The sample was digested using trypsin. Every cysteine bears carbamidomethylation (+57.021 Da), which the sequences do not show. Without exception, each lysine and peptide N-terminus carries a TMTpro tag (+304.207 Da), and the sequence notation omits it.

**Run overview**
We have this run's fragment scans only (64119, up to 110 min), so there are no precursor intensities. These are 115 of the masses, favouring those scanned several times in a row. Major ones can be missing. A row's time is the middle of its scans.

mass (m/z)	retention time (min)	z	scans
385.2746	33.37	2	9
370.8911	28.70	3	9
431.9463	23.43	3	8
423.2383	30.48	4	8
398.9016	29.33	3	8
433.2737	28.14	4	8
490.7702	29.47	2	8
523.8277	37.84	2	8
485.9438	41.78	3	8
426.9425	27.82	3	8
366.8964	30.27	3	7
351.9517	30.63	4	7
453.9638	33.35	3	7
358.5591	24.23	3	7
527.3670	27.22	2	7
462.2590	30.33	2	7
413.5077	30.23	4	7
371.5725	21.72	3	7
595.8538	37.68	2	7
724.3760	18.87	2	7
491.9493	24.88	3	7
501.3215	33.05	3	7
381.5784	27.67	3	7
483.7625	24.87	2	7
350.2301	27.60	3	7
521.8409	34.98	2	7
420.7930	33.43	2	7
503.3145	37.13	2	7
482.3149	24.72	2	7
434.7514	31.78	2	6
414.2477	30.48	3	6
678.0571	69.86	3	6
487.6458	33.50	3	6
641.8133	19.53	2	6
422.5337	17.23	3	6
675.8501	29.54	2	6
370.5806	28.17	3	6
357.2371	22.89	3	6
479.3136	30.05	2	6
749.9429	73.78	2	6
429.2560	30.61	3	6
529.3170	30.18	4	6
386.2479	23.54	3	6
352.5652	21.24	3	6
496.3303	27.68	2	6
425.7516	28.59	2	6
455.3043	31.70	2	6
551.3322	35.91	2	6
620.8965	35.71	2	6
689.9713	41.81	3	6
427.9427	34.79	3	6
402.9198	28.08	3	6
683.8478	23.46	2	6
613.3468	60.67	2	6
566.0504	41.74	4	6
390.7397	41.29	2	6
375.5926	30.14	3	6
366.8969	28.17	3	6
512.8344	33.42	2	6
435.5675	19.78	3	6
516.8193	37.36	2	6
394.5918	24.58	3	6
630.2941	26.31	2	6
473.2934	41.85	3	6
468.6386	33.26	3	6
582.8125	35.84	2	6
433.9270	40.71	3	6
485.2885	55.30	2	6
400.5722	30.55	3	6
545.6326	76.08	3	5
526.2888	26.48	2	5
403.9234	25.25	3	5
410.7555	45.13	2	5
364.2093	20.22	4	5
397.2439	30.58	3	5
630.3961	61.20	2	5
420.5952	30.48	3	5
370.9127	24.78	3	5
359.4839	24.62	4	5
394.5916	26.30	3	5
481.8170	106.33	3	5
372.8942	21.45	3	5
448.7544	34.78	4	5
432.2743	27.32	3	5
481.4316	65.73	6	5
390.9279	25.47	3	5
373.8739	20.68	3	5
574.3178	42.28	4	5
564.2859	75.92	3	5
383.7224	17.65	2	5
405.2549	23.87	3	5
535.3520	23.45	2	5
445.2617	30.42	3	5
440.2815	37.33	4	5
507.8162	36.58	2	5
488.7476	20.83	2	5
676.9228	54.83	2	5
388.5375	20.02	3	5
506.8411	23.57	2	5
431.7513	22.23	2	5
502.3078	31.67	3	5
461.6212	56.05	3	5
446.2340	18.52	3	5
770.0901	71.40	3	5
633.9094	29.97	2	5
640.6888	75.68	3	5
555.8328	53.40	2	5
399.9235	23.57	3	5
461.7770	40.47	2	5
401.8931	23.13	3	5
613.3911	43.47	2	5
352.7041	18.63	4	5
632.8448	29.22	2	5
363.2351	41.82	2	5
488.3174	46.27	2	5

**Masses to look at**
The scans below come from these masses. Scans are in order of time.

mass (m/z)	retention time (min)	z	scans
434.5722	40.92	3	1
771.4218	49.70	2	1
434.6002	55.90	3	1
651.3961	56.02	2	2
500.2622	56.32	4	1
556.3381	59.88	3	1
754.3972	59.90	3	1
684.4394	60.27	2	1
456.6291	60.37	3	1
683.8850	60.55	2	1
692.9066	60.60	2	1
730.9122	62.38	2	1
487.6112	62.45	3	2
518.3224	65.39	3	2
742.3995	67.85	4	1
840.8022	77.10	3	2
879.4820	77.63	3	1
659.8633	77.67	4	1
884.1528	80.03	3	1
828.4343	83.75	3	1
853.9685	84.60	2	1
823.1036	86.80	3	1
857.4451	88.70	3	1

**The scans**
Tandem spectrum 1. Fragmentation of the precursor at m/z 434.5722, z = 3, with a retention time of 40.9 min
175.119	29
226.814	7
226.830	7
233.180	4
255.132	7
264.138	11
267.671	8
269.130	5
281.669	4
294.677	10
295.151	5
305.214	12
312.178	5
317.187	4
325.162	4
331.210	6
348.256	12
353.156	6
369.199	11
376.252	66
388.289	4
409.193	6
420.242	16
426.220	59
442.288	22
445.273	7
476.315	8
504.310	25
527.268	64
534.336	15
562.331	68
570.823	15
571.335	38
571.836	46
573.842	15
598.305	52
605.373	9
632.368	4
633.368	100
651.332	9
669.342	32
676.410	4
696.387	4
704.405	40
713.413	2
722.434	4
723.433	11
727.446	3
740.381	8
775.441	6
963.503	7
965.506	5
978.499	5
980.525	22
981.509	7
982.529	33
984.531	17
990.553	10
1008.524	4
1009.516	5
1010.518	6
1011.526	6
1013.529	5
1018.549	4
Ion assignments: y1 175.119; y2 312.178; y3 369.199; y4 426.220; y5 527.268; y5(2+) 264.138; y6 598.305; y7 669.342; y8 740.381; b1 376.252; b2 562.331; b3 633.368; b4 704.405; b5 775.441; y2-NH3 295.151; y4-NH3 409.193; y5-H2O(2+) 255.132; y7-H2O 651.332; a1 348.256; a2 534.336; a3 605.373; a4 676.410; int. TGGH 353.156; intact tag 305.214
Ranked matches:
#1 AWAAATGGHR [99%]

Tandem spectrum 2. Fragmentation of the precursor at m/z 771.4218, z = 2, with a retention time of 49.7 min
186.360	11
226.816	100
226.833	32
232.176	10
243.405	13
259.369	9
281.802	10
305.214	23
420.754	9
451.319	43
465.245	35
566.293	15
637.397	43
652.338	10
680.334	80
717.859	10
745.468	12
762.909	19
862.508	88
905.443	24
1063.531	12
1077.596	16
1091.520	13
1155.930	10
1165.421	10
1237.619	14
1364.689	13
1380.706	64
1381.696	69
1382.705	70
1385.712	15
Ion assignments: y1 451.319; y2 637.397; y4 862.508; y6 1077.596; b1 465.245; b2 566.293; b3 680.334; b5 905.443; b6 1091.520; a3 652.338; a6 1063.531; prec-NH3(2+) 762.909; intact tag 305.214
Ranked matches:
#1 CTNPQWK [99%]

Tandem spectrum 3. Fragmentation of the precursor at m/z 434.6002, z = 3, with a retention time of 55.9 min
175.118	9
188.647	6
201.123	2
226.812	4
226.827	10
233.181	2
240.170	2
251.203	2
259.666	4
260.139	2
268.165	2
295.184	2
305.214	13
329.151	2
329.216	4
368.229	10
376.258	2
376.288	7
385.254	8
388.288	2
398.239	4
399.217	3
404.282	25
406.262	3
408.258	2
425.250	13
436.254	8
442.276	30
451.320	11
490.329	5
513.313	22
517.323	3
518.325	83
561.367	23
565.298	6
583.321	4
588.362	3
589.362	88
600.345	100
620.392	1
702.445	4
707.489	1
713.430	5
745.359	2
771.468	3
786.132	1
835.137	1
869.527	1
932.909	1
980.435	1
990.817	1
Ion assignments: y1 175.118; y3 385.254; y4 442.276; y5 513.313; y6 600.345; y7 713.430; b1 404.282; b2 518.325; b3 589.362; b4 702.445; y3-NH3 368.229; y4-NH3 425.250; y6-NH3 583.321; b5-H2O 771.468; a1 376.288; a2 490.329; a3 561.367; int. IS 201.123; int. GPI 268.165; intact tag 305.214
Ranked matches:
#1 VNAISAGPIR [99%]

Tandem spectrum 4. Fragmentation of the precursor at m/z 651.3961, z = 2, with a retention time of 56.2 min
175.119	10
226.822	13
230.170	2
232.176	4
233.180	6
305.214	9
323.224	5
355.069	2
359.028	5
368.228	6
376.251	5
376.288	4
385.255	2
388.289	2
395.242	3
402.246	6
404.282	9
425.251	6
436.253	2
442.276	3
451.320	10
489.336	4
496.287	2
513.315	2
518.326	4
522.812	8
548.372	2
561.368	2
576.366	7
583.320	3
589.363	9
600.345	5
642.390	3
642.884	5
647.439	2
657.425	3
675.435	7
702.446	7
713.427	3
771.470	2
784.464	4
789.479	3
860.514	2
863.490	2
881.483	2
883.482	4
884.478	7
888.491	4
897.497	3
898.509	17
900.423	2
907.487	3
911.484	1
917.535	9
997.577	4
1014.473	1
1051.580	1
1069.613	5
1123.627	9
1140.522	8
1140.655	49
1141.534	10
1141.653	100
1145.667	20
The same neutral mass as scan 3, at another charge and at about the same time. Recurring here: that scan's b3, b4, y1, y3, y4, y5, y6 and y7.
Ion assignments: y1 175.119; y3 385.255; y4 442.276; y5 513.315; y6 600.345; y7 713.427; y8 784.464; y9 898.509; b1 404.282; b2 518.326; b3 589.363; b4 702.446; b5 789.479; b6 860.514; b7 917.535; y3-NH3 368.228; y4-NH3 425.251; y5-NH3 496.287; y6-NH3 583.320; y9-NH3 881.483; b5-H2O 771.470; a1 376.288; a3 561.368; prec-H2O(2+) 642.390; prec-NH3(2+) 642.884; intact tag 305.214
Ranked matches:
#1 VNAISAGPIR [99%]

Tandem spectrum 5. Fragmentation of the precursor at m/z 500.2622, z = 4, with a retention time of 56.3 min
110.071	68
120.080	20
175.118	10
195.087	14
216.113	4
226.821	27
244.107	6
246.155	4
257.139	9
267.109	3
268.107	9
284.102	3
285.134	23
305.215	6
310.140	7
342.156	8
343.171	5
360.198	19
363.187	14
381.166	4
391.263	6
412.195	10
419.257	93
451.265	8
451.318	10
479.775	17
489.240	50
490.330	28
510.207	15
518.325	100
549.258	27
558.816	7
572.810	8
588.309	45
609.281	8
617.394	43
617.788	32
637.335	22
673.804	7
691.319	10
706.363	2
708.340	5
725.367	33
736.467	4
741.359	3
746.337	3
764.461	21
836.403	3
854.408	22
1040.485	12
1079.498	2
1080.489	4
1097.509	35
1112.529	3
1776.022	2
Ion assignments: y1 175.118; y2 246.155; y3 360.198; y4 489.240; y5 588.309; y6 725.367; y6(2+) 363.187; y7 854.408; y8 1040.485; y9 1097.509; y9(2+) 549.258; y10(2+) 617.788; y10(3+) 412.195; y11(2+) 691.319; b1 419.257; b2 518.325; b3 617.394; b4 764.461; b5(2+) 451.265; b6(2+) 479.775; b7(2+) 572.810; b8(2+) 637.335; y3-NH3 343.171; y6-NH3 708.340; y7-H2O 836.403; y9-H2O 1079.498; y9-NH3 1080.489; a1 391.263; a2 490.330; a4 736.467; int. HG 195.087; int. GW-CO 216.113; int. GW 244.107; int. FH-CO 257.139; int. EH 267.109; int. FH 285.134; int. FHG 342.156; int. HGW 381.166; int. HGWE 510.207; imm(H) 110.071; imm(F) 120.080; intact tag 305.215
Ranked matches:
#1 NVVFHGWEHVENAR [99%]

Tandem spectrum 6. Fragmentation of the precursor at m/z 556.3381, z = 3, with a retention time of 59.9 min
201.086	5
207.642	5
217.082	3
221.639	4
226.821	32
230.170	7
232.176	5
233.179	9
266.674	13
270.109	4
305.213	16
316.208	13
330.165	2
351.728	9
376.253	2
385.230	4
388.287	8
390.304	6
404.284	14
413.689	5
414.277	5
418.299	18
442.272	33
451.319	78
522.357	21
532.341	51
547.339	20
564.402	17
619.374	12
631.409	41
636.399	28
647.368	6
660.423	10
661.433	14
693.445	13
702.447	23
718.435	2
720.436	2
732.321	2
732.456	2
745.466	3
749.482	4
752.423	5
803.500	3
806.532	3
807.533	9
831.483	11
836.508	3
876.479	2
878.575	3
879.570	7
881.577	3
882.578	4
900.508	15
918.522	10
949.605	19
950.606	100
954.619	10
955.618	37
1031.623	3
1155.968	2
Ion assignments: y1 451.319; y2 522.357; y3 636.399; y4 749.482; y5 836.508; b1 404.284; b2 532.341; b3 631.409; b4 702.447; b5 831.483; b6 918.522; y3-NH3 619.374; y4-NH3 732.456; b6-H2O 900.508; int. ESL 330.165; intact tag 305.213
Ranked matches:
#1 VQVAESLNAK [99%]

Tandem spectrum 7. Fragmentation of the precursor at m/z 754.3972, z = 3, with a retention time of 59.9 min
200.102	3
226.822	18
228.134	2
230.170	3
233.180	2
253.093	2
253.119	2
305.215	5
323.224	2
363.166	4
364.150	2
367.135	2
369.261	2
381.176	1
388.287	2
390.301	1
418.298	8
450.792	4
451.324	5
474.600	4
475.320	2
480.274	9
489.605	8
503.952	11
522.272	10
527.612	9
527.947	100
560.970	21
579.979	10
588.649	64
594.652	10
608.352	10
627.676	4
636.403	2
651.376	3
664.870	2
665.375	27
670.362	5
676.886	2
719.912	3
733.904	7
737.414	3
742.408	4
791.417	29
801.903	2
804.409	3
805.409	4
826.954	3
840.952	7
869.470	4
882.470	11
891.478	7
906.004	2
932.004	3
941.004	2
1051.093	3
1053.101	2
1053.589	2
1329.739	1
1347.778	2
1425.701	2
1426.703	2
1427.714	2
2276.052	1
Ion assignments: y2 253.119; y3 381.176; b1(2+) 369.261; b2(2+) 450.792; b4(2+) 608.352; b5 1329.739; b5(2+) 665.375; b6(2+) 733.904; b7(2+) 791.417; b8(2+) 840.952; b9(2+) 891.478; b10(2+) 941.004; y3-H2O 363.166; y3-NH3 364.150; b9-H2O(2+) 882.470; b10-H2O(2+) 932.004; int. NHD 367.135; intact tag 305.215
Ranked matches:
#1 KYWENHDVTVQAY [99%]

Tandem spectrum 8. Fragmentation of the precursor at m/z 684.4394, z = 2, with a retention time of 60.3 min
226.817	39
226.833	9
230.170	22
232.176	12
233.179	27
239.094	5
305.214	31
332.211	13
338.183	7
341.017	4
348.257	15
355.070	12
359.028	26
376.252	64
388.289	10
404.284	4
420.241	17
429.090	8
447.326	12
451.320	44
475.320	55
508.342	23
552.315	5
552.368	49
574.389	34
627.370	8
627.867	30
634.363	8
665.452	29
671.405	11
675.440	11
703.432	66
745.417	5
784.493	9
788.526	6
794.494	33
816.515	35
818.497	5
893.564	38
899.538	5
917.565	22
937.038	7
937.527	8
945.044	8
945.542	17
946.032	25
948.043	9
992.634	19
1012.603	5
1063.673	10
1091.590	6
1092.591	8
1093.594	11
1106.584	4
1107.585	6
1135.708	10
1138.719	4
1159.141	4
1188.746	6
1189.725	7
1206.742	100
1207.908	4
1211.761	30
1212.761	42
Ion assignments: y1 451.320; y2 552.368; y3 665.452; y4 794.494; y5 893.564; y6 992.634; b1 376.252; b2 475.320; b3 574.389; b4 703.432; b5 816.515; b6 917.565; a1 348.257; a2 447.326; a5 788.526; prec-H2O(2+) 675.440; intact tag 305.214
Ranked matches:
#1 AVVEITK [99%]

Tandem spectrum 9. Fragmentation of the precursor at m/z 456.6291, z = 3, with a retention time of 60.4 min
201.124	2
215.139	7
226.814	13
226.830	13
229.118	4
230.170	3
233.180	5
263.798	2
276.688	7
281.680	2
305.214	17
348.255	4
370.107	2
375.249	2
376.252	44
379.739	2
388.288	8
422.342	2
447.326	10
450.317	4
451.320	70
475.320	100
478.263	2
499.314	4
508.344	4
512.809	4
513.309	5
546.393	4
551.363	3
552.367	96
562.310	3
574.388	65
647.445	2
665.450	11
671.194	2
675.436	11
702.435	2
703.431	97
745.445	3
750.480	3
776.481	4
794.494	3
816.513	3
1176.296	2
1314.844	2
The same neutral mass as scan 8, at another charge and at about the same time. Shared peaks include that scan's b2, b3, b4, b5, y1, y2, y3 and y4.
Ion assignments: y1 451.320; y2 552.367; y2(2+) 276.688; y3 665.450; y4 794.494; b1 376.252; b2 475.320; b3 574.388; b4 703.431; b5 816.513; y3-H2O 647.445; y4-H2O 776.481; a1 348.255; a2 447.326; a3 546.393; a4 675.436; int. VE-CO 201.124; int. IT 215.139; int. VE 229.118; intact tag 305.214
Ranked matches:
#1 AVVEITK [99%]

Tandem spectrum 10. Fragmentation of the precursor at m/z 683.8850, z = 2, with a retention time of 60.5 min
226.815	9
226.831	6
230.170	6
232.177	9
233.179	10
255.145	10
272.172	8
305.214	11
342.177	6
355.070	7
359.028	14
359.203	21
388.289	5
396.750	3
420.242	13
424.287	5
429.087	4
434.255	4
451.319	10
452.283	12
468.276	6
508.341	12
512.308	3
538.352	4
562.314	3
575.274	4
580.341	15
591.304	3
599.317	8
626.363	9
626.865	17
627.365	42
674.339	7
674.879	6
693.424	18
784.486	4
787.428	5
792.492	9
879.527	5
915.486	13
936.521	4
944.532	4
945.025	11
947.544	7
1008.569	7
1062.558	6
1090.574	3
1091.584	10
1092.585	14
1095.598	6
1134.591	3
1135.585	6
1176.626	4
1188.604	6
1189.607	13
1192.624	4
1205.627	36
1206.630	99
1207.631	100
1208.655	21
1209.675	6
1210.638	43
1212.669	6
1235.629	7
Ion assignments: y2 272.172; y3 359.203; y5 575.274; y6 674.339; y7 787.428; y8 915.486; b1 452.283; b2 580.341; b3 693.424; b4 792.492; b5 879.527; b6 1008.569; b7 1095.598; y2-NH3 255.145; y3-NH3 342.177; a1 424.287; prec-H2O(2+) 674.879; intact tag 305.214
Ranked matches:
#1 FQIVSESPR [99%]

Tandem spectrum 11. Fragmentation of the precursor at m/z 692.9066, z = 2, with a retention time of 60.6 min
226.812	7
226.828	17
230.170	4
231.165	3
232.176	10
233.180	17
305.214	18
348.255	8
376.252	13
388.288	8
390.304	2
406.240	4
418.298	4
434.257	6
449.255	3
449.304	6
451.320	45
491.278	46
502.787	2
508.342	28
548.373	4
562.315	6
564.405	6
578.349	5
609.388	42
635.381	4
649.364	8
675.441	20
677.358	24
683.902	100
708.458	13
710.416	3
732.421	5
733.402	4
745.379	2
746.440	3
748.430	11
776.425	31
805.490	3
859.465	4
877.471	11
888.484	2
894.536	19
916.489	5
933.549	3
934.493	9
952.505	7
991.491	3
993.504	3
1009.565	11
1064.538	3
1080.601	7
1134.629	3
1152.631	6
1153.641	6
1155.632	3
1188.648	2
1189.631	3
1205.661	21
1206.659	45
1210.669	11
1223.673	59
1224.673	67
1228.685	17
Ion assignments: y1 451.320; y2 508.342; y3 609.388; y4 708.458; y5 894.536; y6 1009.565; b1 376.252; b2 491.278; b3 677.358; b4 776.425; b5 877.471; b6 934.493; b5-H2O 859.465; b6-H2O 916.489; a1 348.255; a3 649.364; a4 748.430; prec-H2O(2+) 683.902; intact tag 305.214
Ranked matches:
#1 ADWVTGK [99%]

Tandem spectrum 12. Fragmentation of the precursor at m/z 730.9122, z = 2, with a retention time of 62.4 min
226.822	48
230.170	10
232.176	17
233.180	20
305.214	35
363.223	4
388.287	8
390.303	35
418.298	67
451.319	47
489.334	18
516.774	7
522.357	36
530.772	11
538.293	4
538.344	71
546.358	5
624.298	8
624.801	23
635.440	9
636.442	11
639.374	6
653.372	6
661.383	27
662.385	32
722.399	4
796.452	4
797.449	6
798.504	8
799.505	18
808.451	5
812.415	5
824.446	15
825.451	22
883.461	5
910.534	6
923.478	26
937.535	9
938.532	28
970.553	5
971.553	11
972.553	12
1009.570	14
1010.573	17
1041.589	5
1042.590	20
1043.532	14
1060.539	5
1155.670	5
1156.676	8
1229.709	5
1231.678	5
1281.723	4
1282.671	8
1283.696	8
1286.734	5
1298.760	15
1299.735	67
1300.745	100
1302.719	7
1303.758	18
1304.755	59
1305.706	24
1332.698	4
Ion assignments: y4 538.344; y5 653.372; y9 1043.532; b1 418.298; b5 808.451; b6 923.478; b7 1060.539; b7(2+) 530.772; a1 390.303; prec-NH3(2+) 722.399; intact tag 305.214
Ranked matches:
#1 IFGGEDHIIR [90%]
Probably mixed in: IAGDYIAK (2+), giving y1 451.319; b2 489.334; y2 522.357; b3 546.358; y3 635.440; b4 661.383; y4 798.504; b5 824.446; b6 937.535; y6 970.553; y7 1041.589

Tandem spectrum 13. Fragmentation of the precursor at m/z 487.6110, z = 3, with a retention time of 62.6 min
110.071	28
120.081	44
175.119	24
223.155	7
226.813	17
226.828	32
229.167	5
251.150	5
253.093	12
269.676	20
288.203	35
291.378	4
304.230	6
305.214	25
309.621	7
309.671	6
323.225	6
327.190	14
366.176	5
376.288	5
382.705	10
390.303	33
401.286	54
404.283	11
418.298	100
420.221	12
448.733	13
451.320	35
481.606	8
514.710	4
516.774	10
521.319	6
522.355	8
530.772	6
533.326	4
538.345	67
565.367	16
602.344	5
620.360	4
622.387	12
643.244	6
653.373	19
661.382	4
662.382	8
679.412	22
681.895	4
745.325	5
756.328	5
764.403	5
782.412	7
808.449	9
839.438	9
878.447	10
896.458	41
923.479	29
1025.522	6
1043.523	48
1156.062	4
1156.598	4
Same neutral mass as scan 12, at another charge and at about the same time. Shared peaks include that scan's b1, b5, b6, b7(2+), y4, y5 and y9.
Ion assignments: y1 175.119; y2 288.203; y3 401.286; y4 538.345; y4(2+) 269.676; y5 653.373; y5(2+) 327.190; y6 782.412; y7 839.438; y7(2+) 420.221; y8 896.458; y8(2+) 448.733; y9 1043.523; b1 418.298; b2 565.367; b3 622.387; b4 679.412; b5 808.449; b6 923.479; b7(2+) 530.772; y4-NH3 521.319; y6-H2O 764.403; y6-H2O(2+) 382.705; y8-H2O 878.447; y9-H2O 1025.522; a1 390.303; prec-H2O(3+) 481.606; int. HI-CO 223.155; int. HI 251.150; int. DH 253.093; int. DHI 366.176; imm(H) 110.071; imm(F) 120.081; intact tag 305.214
Ranked matches:
#1 IFGGEDHIIR [99%]

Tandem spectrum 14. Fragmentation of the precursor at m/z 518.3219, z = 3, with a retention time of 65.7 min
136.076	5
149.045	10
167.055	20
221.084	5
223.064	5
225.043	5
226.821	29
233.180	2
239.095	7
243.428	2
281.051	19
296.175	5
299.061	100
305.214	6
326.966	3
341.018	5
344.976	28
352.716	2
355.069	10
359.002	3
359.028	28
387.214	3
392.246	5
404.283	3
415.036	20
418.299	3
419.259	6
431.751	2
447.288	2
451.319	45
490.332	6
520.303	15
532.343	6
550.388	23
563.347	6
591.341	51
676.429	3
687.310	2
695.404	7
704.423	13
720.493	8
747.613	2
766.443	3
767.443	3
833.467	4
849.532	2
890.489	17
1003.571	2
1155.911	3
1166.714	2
Ion assignments: y1 451.319; y2 550.388; y4 720.493; y5 849.532; b1 392.246; b2 520.303; b3 591.341; b4 704.423; b5 833.467; b6 890.489; b7 1003.571; a3 563.347; a4 676.429; intact tag 305.214
Ranked matches:
#1 SQAIEGLVK [99%]

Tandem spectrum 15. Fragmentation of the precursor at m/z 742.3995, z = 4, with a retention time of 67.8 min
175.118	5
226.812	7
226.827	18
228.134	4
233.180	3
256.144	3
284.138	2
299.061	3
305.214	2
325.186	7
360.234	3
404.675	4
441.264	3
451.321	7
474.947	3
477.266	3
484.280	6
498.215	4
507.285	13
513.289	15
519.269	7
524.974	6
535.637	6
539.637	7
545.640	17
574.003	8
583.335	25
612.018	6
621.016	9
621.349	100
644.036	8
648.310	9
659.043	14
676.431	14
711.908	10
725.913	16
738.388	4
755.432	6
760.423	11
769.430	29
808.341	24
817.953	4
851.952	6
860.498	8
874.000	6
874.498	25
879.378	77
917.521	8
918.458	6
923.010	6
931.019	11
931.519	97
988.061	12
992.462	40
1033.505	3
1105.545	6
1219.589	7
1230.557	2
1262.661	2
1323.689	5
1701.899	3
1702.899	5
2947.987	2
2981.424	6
Ion assignments: y1 175.118; y4 519.269; y5 648.310; y6 808.341; y6(2+) 404.675; y7 879.378; y8 992.462; y9 1105.545; y10 1219.589; b6(3+) 441.264; b7(2+) 725.913; b7(3+) 484.280; b8(2+) 769.430; b8(3+) 513.289; b9(2+) 817.953; b9(3+) 545.640; b10(2+) 874.498; b10(3+) 583.335; b11(2+) 931.519; b11(3+) 621.349; b12(2+) 988.061; b12(3+) 659.043; b8-H2O(2+) 760.423; b11-NH3(2+) 923.010; int. LN 228.134; int. PLN 325.186; intact tag 305.214
Ranked matches:
#1 RKEQGNESPLNIIACENMVR [99%]

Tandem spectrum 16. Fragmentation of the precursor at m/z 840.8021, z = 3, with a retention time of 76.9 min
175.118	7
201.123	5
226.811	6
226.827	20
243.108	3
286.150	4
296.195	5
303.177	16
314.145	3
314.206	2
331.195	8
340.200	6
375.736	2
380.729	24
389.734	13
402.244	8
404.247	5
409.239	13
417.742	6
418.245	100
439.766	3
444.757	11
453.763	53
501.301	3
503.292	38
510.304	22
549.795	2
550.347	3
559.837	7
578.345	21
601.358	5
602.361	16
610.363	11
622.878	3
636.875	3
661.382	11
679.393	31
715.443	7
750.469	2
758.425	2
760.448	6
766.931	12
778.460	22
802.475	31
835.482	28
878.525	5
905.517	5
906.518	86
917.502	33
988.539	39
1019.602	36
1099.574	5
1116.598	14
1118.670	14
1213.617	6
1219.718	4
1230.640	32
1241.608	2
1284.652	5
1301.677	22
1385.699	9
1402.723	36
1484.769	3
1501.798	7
Ion assignments: y1 175.118; y2 303.177; y3 402.244; y4 503.292; y5 602.361; y6 715.443; y7 802.475; y8 917.502; y9 988.539; y10 1116.598; y11 1230.640; y12 1301.677; y13 1402.723; y14 1501.798; b3 578.345; b4 679.393; b5 778.460; b6 835.482; b7 906.518; b8 1019.602; b9 1118.670; b10 1219.718; y2-NH3 286.150; y10-NH3 1099.574; y10-H2O(2+) 549.795; y11-NH3 1213.617; y12-NH3 1284.652; y13-NH3 1385.699; y14-NH3 1484.769; b4-H2O 661.382; b5-H2O 760.448; a3 550.347; a5 750.469; a7 878.525; int. VT 201.123; int. NQ 243.108; int. LVT-H2O 296.195; int. ANQ 314.145; int. LVT 314.206
Ranked matches:
#1 SSVTVGALVTANQADSLVTVQR [99%]

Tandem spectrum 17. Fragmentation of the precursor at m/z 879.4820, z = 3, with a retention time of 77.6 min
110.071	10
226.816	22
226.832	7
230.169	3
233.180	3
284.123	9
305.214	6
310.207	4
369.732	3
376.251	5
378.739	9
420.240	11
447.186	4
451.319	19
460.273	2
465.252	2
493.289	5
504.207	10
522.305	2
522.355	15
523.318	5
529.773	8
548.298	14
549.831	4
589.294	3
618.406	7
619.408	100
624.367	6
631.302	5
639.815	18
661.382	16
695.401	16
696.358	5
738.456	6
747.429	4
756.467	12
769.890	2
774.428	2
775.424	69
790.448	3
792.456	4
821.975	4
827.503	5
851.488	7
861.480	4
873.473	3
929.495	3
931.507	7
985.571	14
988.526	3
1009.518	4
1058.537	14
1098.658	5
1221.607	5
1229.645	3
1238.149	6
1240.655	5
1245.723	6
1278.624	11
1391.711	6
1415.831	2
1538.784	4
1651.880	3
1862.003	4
Ion assignments: y1 451.319; y2 522.355; y3 619.408; y3(2+) 310.207; y4 756.467; y4(2+) 378.739; y5 827.503; y7 985.571; y7(2+) 493.289; y8 1098.658; y8(2+) 549.831; y9 1245.723; y11 1415.831; y15 1862.003; y15(2+) 931.507; y16(2+) 988.526; b1 420.240; b2 548.298; b3 661.382; b4 775.424; b6 929.495; b7 1058.537; b8 1221.607; b9 1278.624; b10 1391.711; b11 1538.784; b16(2+) 1009.518; y4-H2O 738.456; a4 747.429; prec-H2O(3+) 873.473; int. PGE 284.123; int. PGEY 447.186; int. PGEYG 504.207; imm(H) 110.071; intact tag 305.214
Ranked matches:
#1 DQLNPGEYGLFLGTAHPAK [99%]

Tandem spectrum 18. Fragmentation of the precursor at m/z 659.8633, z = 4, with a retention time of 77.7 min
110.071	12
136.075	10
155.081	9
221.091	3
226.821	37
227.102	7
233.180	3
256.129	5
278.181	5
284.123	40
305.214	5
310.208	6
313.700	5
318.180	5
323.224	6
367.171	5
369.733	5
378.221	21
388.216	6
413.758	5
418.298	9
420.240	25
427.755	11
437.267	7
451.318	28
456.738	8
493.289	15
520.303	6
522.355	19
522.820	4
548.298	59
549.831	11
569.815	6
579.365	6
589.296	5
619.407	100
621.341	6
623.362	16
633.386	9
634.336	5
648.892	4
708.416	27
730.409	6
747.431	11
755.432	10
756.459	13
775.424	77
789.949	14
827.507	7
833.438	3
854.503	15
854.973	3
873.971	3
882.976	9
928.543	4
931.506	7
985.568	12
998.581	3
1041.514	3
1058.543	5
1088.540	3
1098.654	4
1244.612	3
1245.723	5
The same neutral mass as scan 17, in a different charge state and at about the same time. Recurring here: scan 17's y4, y5, y7, y7(2+), y8, y8(2+), y9 and y15(2+).
Ion assignments: y1 451.318; y2 522.355; y3 619.407; y3(2+) 310.208; y4 756.459; y5 827.507; y6 928.543; y7 985.568; y7(2+) 493.289; y8 1098.654; y8(2+) 549.831; y9 1245.723; y9(2+) 623.362; y11(2+) 708.416; y12(2+) 789.949; y14(2+) 882.976; y15(2+) 931.506; y15(3+) 621.341; b1 420.240; b2 548.298; b4 775.424; b7 1058.543; y14-H2O(2+) 873.971; b7-NH3 1041.514; a2 520.303; a3 633.386; a4 747.431; int. PG 155.081; int. YG 221.091; int. PGE 284.123; int. GLF 318.180; int. GTAH 367.171; imm(H) 110.071; imm(Y) 136.075; intact tag 305.214
Ranked matches:
#1 DQLNPGEYGLFLGTAHPAK [99%]

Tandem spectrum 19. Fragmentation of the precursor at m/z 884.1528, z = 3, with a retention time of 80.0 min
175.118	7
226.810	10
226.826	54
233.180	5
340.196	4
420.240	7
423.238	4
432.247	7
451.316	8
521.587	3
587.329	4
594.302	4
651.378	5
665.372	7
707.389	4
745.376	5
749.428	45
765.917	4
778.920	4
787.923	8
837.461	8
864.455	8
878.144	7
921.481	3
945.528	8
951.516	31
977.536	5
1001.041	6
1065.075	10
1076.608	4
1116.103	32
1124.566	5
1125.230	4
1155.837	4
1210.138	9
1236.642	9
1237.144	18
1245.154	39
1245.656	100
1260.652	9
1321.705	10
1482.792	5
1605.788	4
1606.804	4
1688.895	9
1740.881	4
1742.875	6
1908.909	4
Ion assignments: y1 175.118; y3 423.238; y6 749.428; y7 864.455; y8 977.536; y9 1076.608; y12 1321.705; y16 1688.895; y21(2+) 1116.103; b1 420.240; b3 594.302; b4 707.389; b5(2+) 432.247; b8(2+) 587.329; b10(2+) 665.372; b13(2+) 787.923; b14(2+) 837.461; b16(2+) 951.516; b17(2+) 1001.041; b18(2+) 1065.075; b6-NH3 945.528; b13-H2O(2+) 778.920; prec-H2O(3+) 878.144
Ranked matches:
#1 DSSLRVPNGVSGTVIDVQVFTR [99%]

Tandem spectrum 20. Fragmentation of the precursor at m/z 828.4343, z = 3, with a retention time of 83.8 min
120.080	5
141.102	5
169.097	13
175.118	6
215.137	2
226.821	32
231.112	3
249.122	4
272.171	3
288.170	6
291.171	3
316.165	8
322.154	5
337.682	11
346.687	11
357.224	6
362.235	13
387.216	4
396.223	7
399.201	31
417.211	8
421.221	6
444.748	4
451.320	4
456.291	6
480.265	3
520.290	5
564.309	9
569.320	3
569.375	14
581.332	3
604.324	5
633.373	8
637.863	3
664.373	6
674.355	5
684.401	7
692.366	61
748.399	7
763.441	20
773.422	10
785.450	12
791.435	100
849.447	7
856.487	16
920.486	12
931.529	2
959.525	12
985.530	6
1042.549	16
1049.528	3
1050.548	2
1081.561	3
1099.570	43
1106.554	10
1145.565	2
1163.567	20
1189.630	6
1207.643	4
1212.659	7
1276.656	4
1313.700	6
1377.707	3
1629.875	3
Ion assignments: y1 175.118; y2 322.154; y3 421.221; y4 520.290; y5 633.373; y6 748.399; y7 849.447; y8 920.486; y9 1049.528; y10 1106.554; y11 1163.567; y12 1276.656; y13 1377.707; b1 362.235; b2 564.309; b3 692.366; b4 791.435; b6 959.525; b8 1207.643; y3-CH4SO 357.224; y4-CH4SO 456.291; y5-CH4SO 569.375; y6-CH4SO 684.401; y7-CH4SO 785.450; y8-CH4SO 856.487; y9-CH4SO 985.530; y10-CH4SO 1042.549; y11-CH4SO 1099.570; y11-H2O 1145.565; y12-CH4SO 1212.659; y13-CH4SO 1313.700; b3-H2O 674.355; b4-H2O 773.422; b8-H2O 1189.630; a3 664.373; a4 763.441; a6 931.529; int. PA-CO 141.102; int. PA 169.097; int. TL 215.137; int. FT-H2O 231.112; int. FT 249.122; int. PAF 316.165; int. QVPA 396.223; int. PAFT 417.211; imm(F) 120.080
Ranked matches:
#1 GW[+15.9949]QVPAFTLGGEATDIVVM[+15.9949]R [90%]

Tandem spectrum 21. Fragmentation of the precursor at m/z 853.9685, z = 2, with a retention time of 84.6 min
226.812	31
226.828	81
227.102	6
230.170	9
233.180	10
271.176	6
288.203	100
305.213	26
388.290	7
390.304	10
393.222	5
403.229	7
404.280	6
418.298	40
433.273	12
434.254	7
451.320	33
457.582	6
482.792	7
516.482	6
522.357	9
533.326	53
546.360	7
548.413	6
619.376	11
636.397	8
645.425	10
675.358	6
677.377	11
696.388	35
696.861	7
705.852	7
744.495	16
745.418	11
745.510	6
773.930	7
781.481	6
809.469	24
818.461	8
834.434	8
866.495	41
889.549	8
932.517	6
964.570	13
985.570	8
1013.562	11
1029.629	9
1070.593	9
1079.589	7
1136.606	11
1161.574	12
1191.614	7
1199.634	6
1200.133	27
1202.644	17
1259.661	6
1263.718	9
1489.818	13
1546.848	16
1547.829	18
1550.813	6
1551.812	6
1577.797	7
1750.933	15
Ion assignments: no ion series assigned
Ranked matches: no confident match

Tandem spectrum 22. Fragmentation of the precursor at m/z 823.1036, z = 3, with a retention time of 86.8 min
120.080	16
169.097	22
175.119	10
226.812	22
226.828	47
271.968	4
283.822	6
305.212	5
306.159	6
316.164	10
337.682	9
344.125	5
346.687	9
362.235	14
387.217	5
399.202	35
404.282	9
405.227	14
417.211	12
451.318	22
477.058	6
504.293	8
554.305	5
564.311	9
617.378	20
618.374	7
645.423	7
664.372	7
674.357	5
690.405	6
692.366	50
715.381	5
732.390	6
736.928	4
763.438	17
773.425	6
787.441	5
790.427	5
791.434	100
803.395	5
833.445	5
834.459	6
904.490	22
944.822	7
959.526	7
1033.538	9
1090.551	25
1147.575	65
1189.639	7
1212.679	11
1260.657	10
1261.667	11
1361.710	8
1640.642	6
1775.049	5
Against scan 20, this peptide measures about 15.99 Da lighter. Shared peaks include that scan's b1, b2, b3, b4, b6 and y1. Shifted by that mass: that scan's y2 to 306.159, y3 to 405.227, y4 to 504.293, y5 to 617.378, y7 to 833.445.
Ion assignments: y1 175.119; y2 306.159; y3 405.227; y4 504.293; y5 617.378; y7 833.445; y8 904.490; y9 1033.538; y10 1090.551; y11 1147.575; y12 1260.657; y13 1361.710; b1 362.235; b2 564.311; b3 692.366; b4 791.434; b6 959.526; y3-H2O 387.217; y6-NH3 715.381; b3-H2O 674.357; b4-H2O 773.425; b8-H2O 1189.639; a3 664.372; a4 763.438; int. PA 169.097; int. PAF 316.164; int. PAFT 417.211; imm(F) 120.080; intact tag 305.212; y12 13C 1261.667
Ranked matches:
#1 GW[+15.9949]QVPAFTLGGEATDIVVMR [90%]

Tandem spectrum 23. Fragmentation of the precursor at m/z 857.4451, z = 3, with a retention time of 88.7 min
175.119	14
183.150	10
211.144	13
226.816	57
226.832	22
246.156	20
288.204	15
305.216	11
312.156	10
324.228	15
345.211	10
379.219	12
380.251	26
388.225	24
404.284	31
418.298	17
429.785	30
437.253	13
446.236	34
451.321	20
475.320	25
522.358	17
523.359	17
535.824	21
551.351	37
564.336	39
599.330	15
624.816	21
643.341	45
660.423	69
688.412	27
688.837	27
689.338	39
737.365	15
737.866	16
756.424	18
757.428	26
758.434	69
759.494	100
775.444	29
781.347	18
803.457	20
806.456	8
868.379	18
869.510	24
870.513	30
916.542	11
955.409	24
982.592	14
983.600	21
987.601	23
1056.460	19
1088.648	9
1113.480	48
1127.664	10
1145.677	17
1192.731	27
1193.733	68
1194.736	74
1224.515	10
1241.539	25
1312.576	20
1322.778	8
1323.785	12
Ion assignments: y1 175.119; y2 246.156; y4 446.236; y7 781.347; y8 868.379; y9 955.409; y10 1056.460; y11 1113.480; y12 1241.539; y13 1312.576; b1 418.298; b3 660.423; b4 759.494; b6 987.601; b7 1088.648; b8 1145.677; y12-NH3 1224.515; b8-H2O 1127.664; intact tag 305.216
Ranked matches:
#1 ILEVVETGLAQGTSSGYDAEAR [99%]
Probably mixed in: VFHSPMNEEPLLLIPEELR (3+), giving y2 288.204; b2 551.351; y5 643.341; b3 688.412; y6 756.424; b4 775.444; y7 869.510; y8 982.592; y10 1192.731

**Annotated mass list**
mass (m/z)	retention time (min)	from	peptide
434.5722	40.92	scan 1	AWAAATGGHR
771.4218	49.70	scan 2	CTNPQWK
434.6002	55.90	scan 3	VNAISAGPIR
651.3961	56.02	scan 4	VNAISAGPIR
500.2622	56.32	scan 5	NVVFHGWEHVENAR
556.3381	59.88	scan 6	VQVAESLNAK
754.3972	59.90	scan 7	KYWENHDVTVQAY
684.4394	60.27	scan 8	AVVEITK
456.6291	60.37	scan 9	AVVEITK
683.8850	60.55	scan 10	FQIVSESPR
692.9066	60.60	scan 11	ADWVTGK
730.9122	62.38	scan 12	IFGGEDHIIR
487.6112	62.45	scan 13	IFGGEDHIIR
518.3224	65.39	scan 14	SQAIEGLVK
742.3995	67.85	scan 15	RKEQGNESPLNIIACENMVR
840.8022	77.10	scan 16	SSVTVGALVTANQADSLVTVQR
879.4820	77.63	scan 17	DQLNPGEYGLFLGTAHPAK
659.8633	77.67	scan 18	DQLNPGEYGLFLGTAHPAK
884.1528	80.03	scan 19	DSSLRVPNGVSGTVIDVQVFTR
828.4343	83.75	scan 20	GW[+15.9949]QVPAFTLGGEATDIVVM[+15.9949]R
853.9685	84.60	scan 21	not assigned
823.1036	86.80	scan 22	GW[+15.9949]QVPAFTLGGEATDIVVMR
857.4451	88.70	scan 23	ILEVVETGLAQGTSSGYDAEAR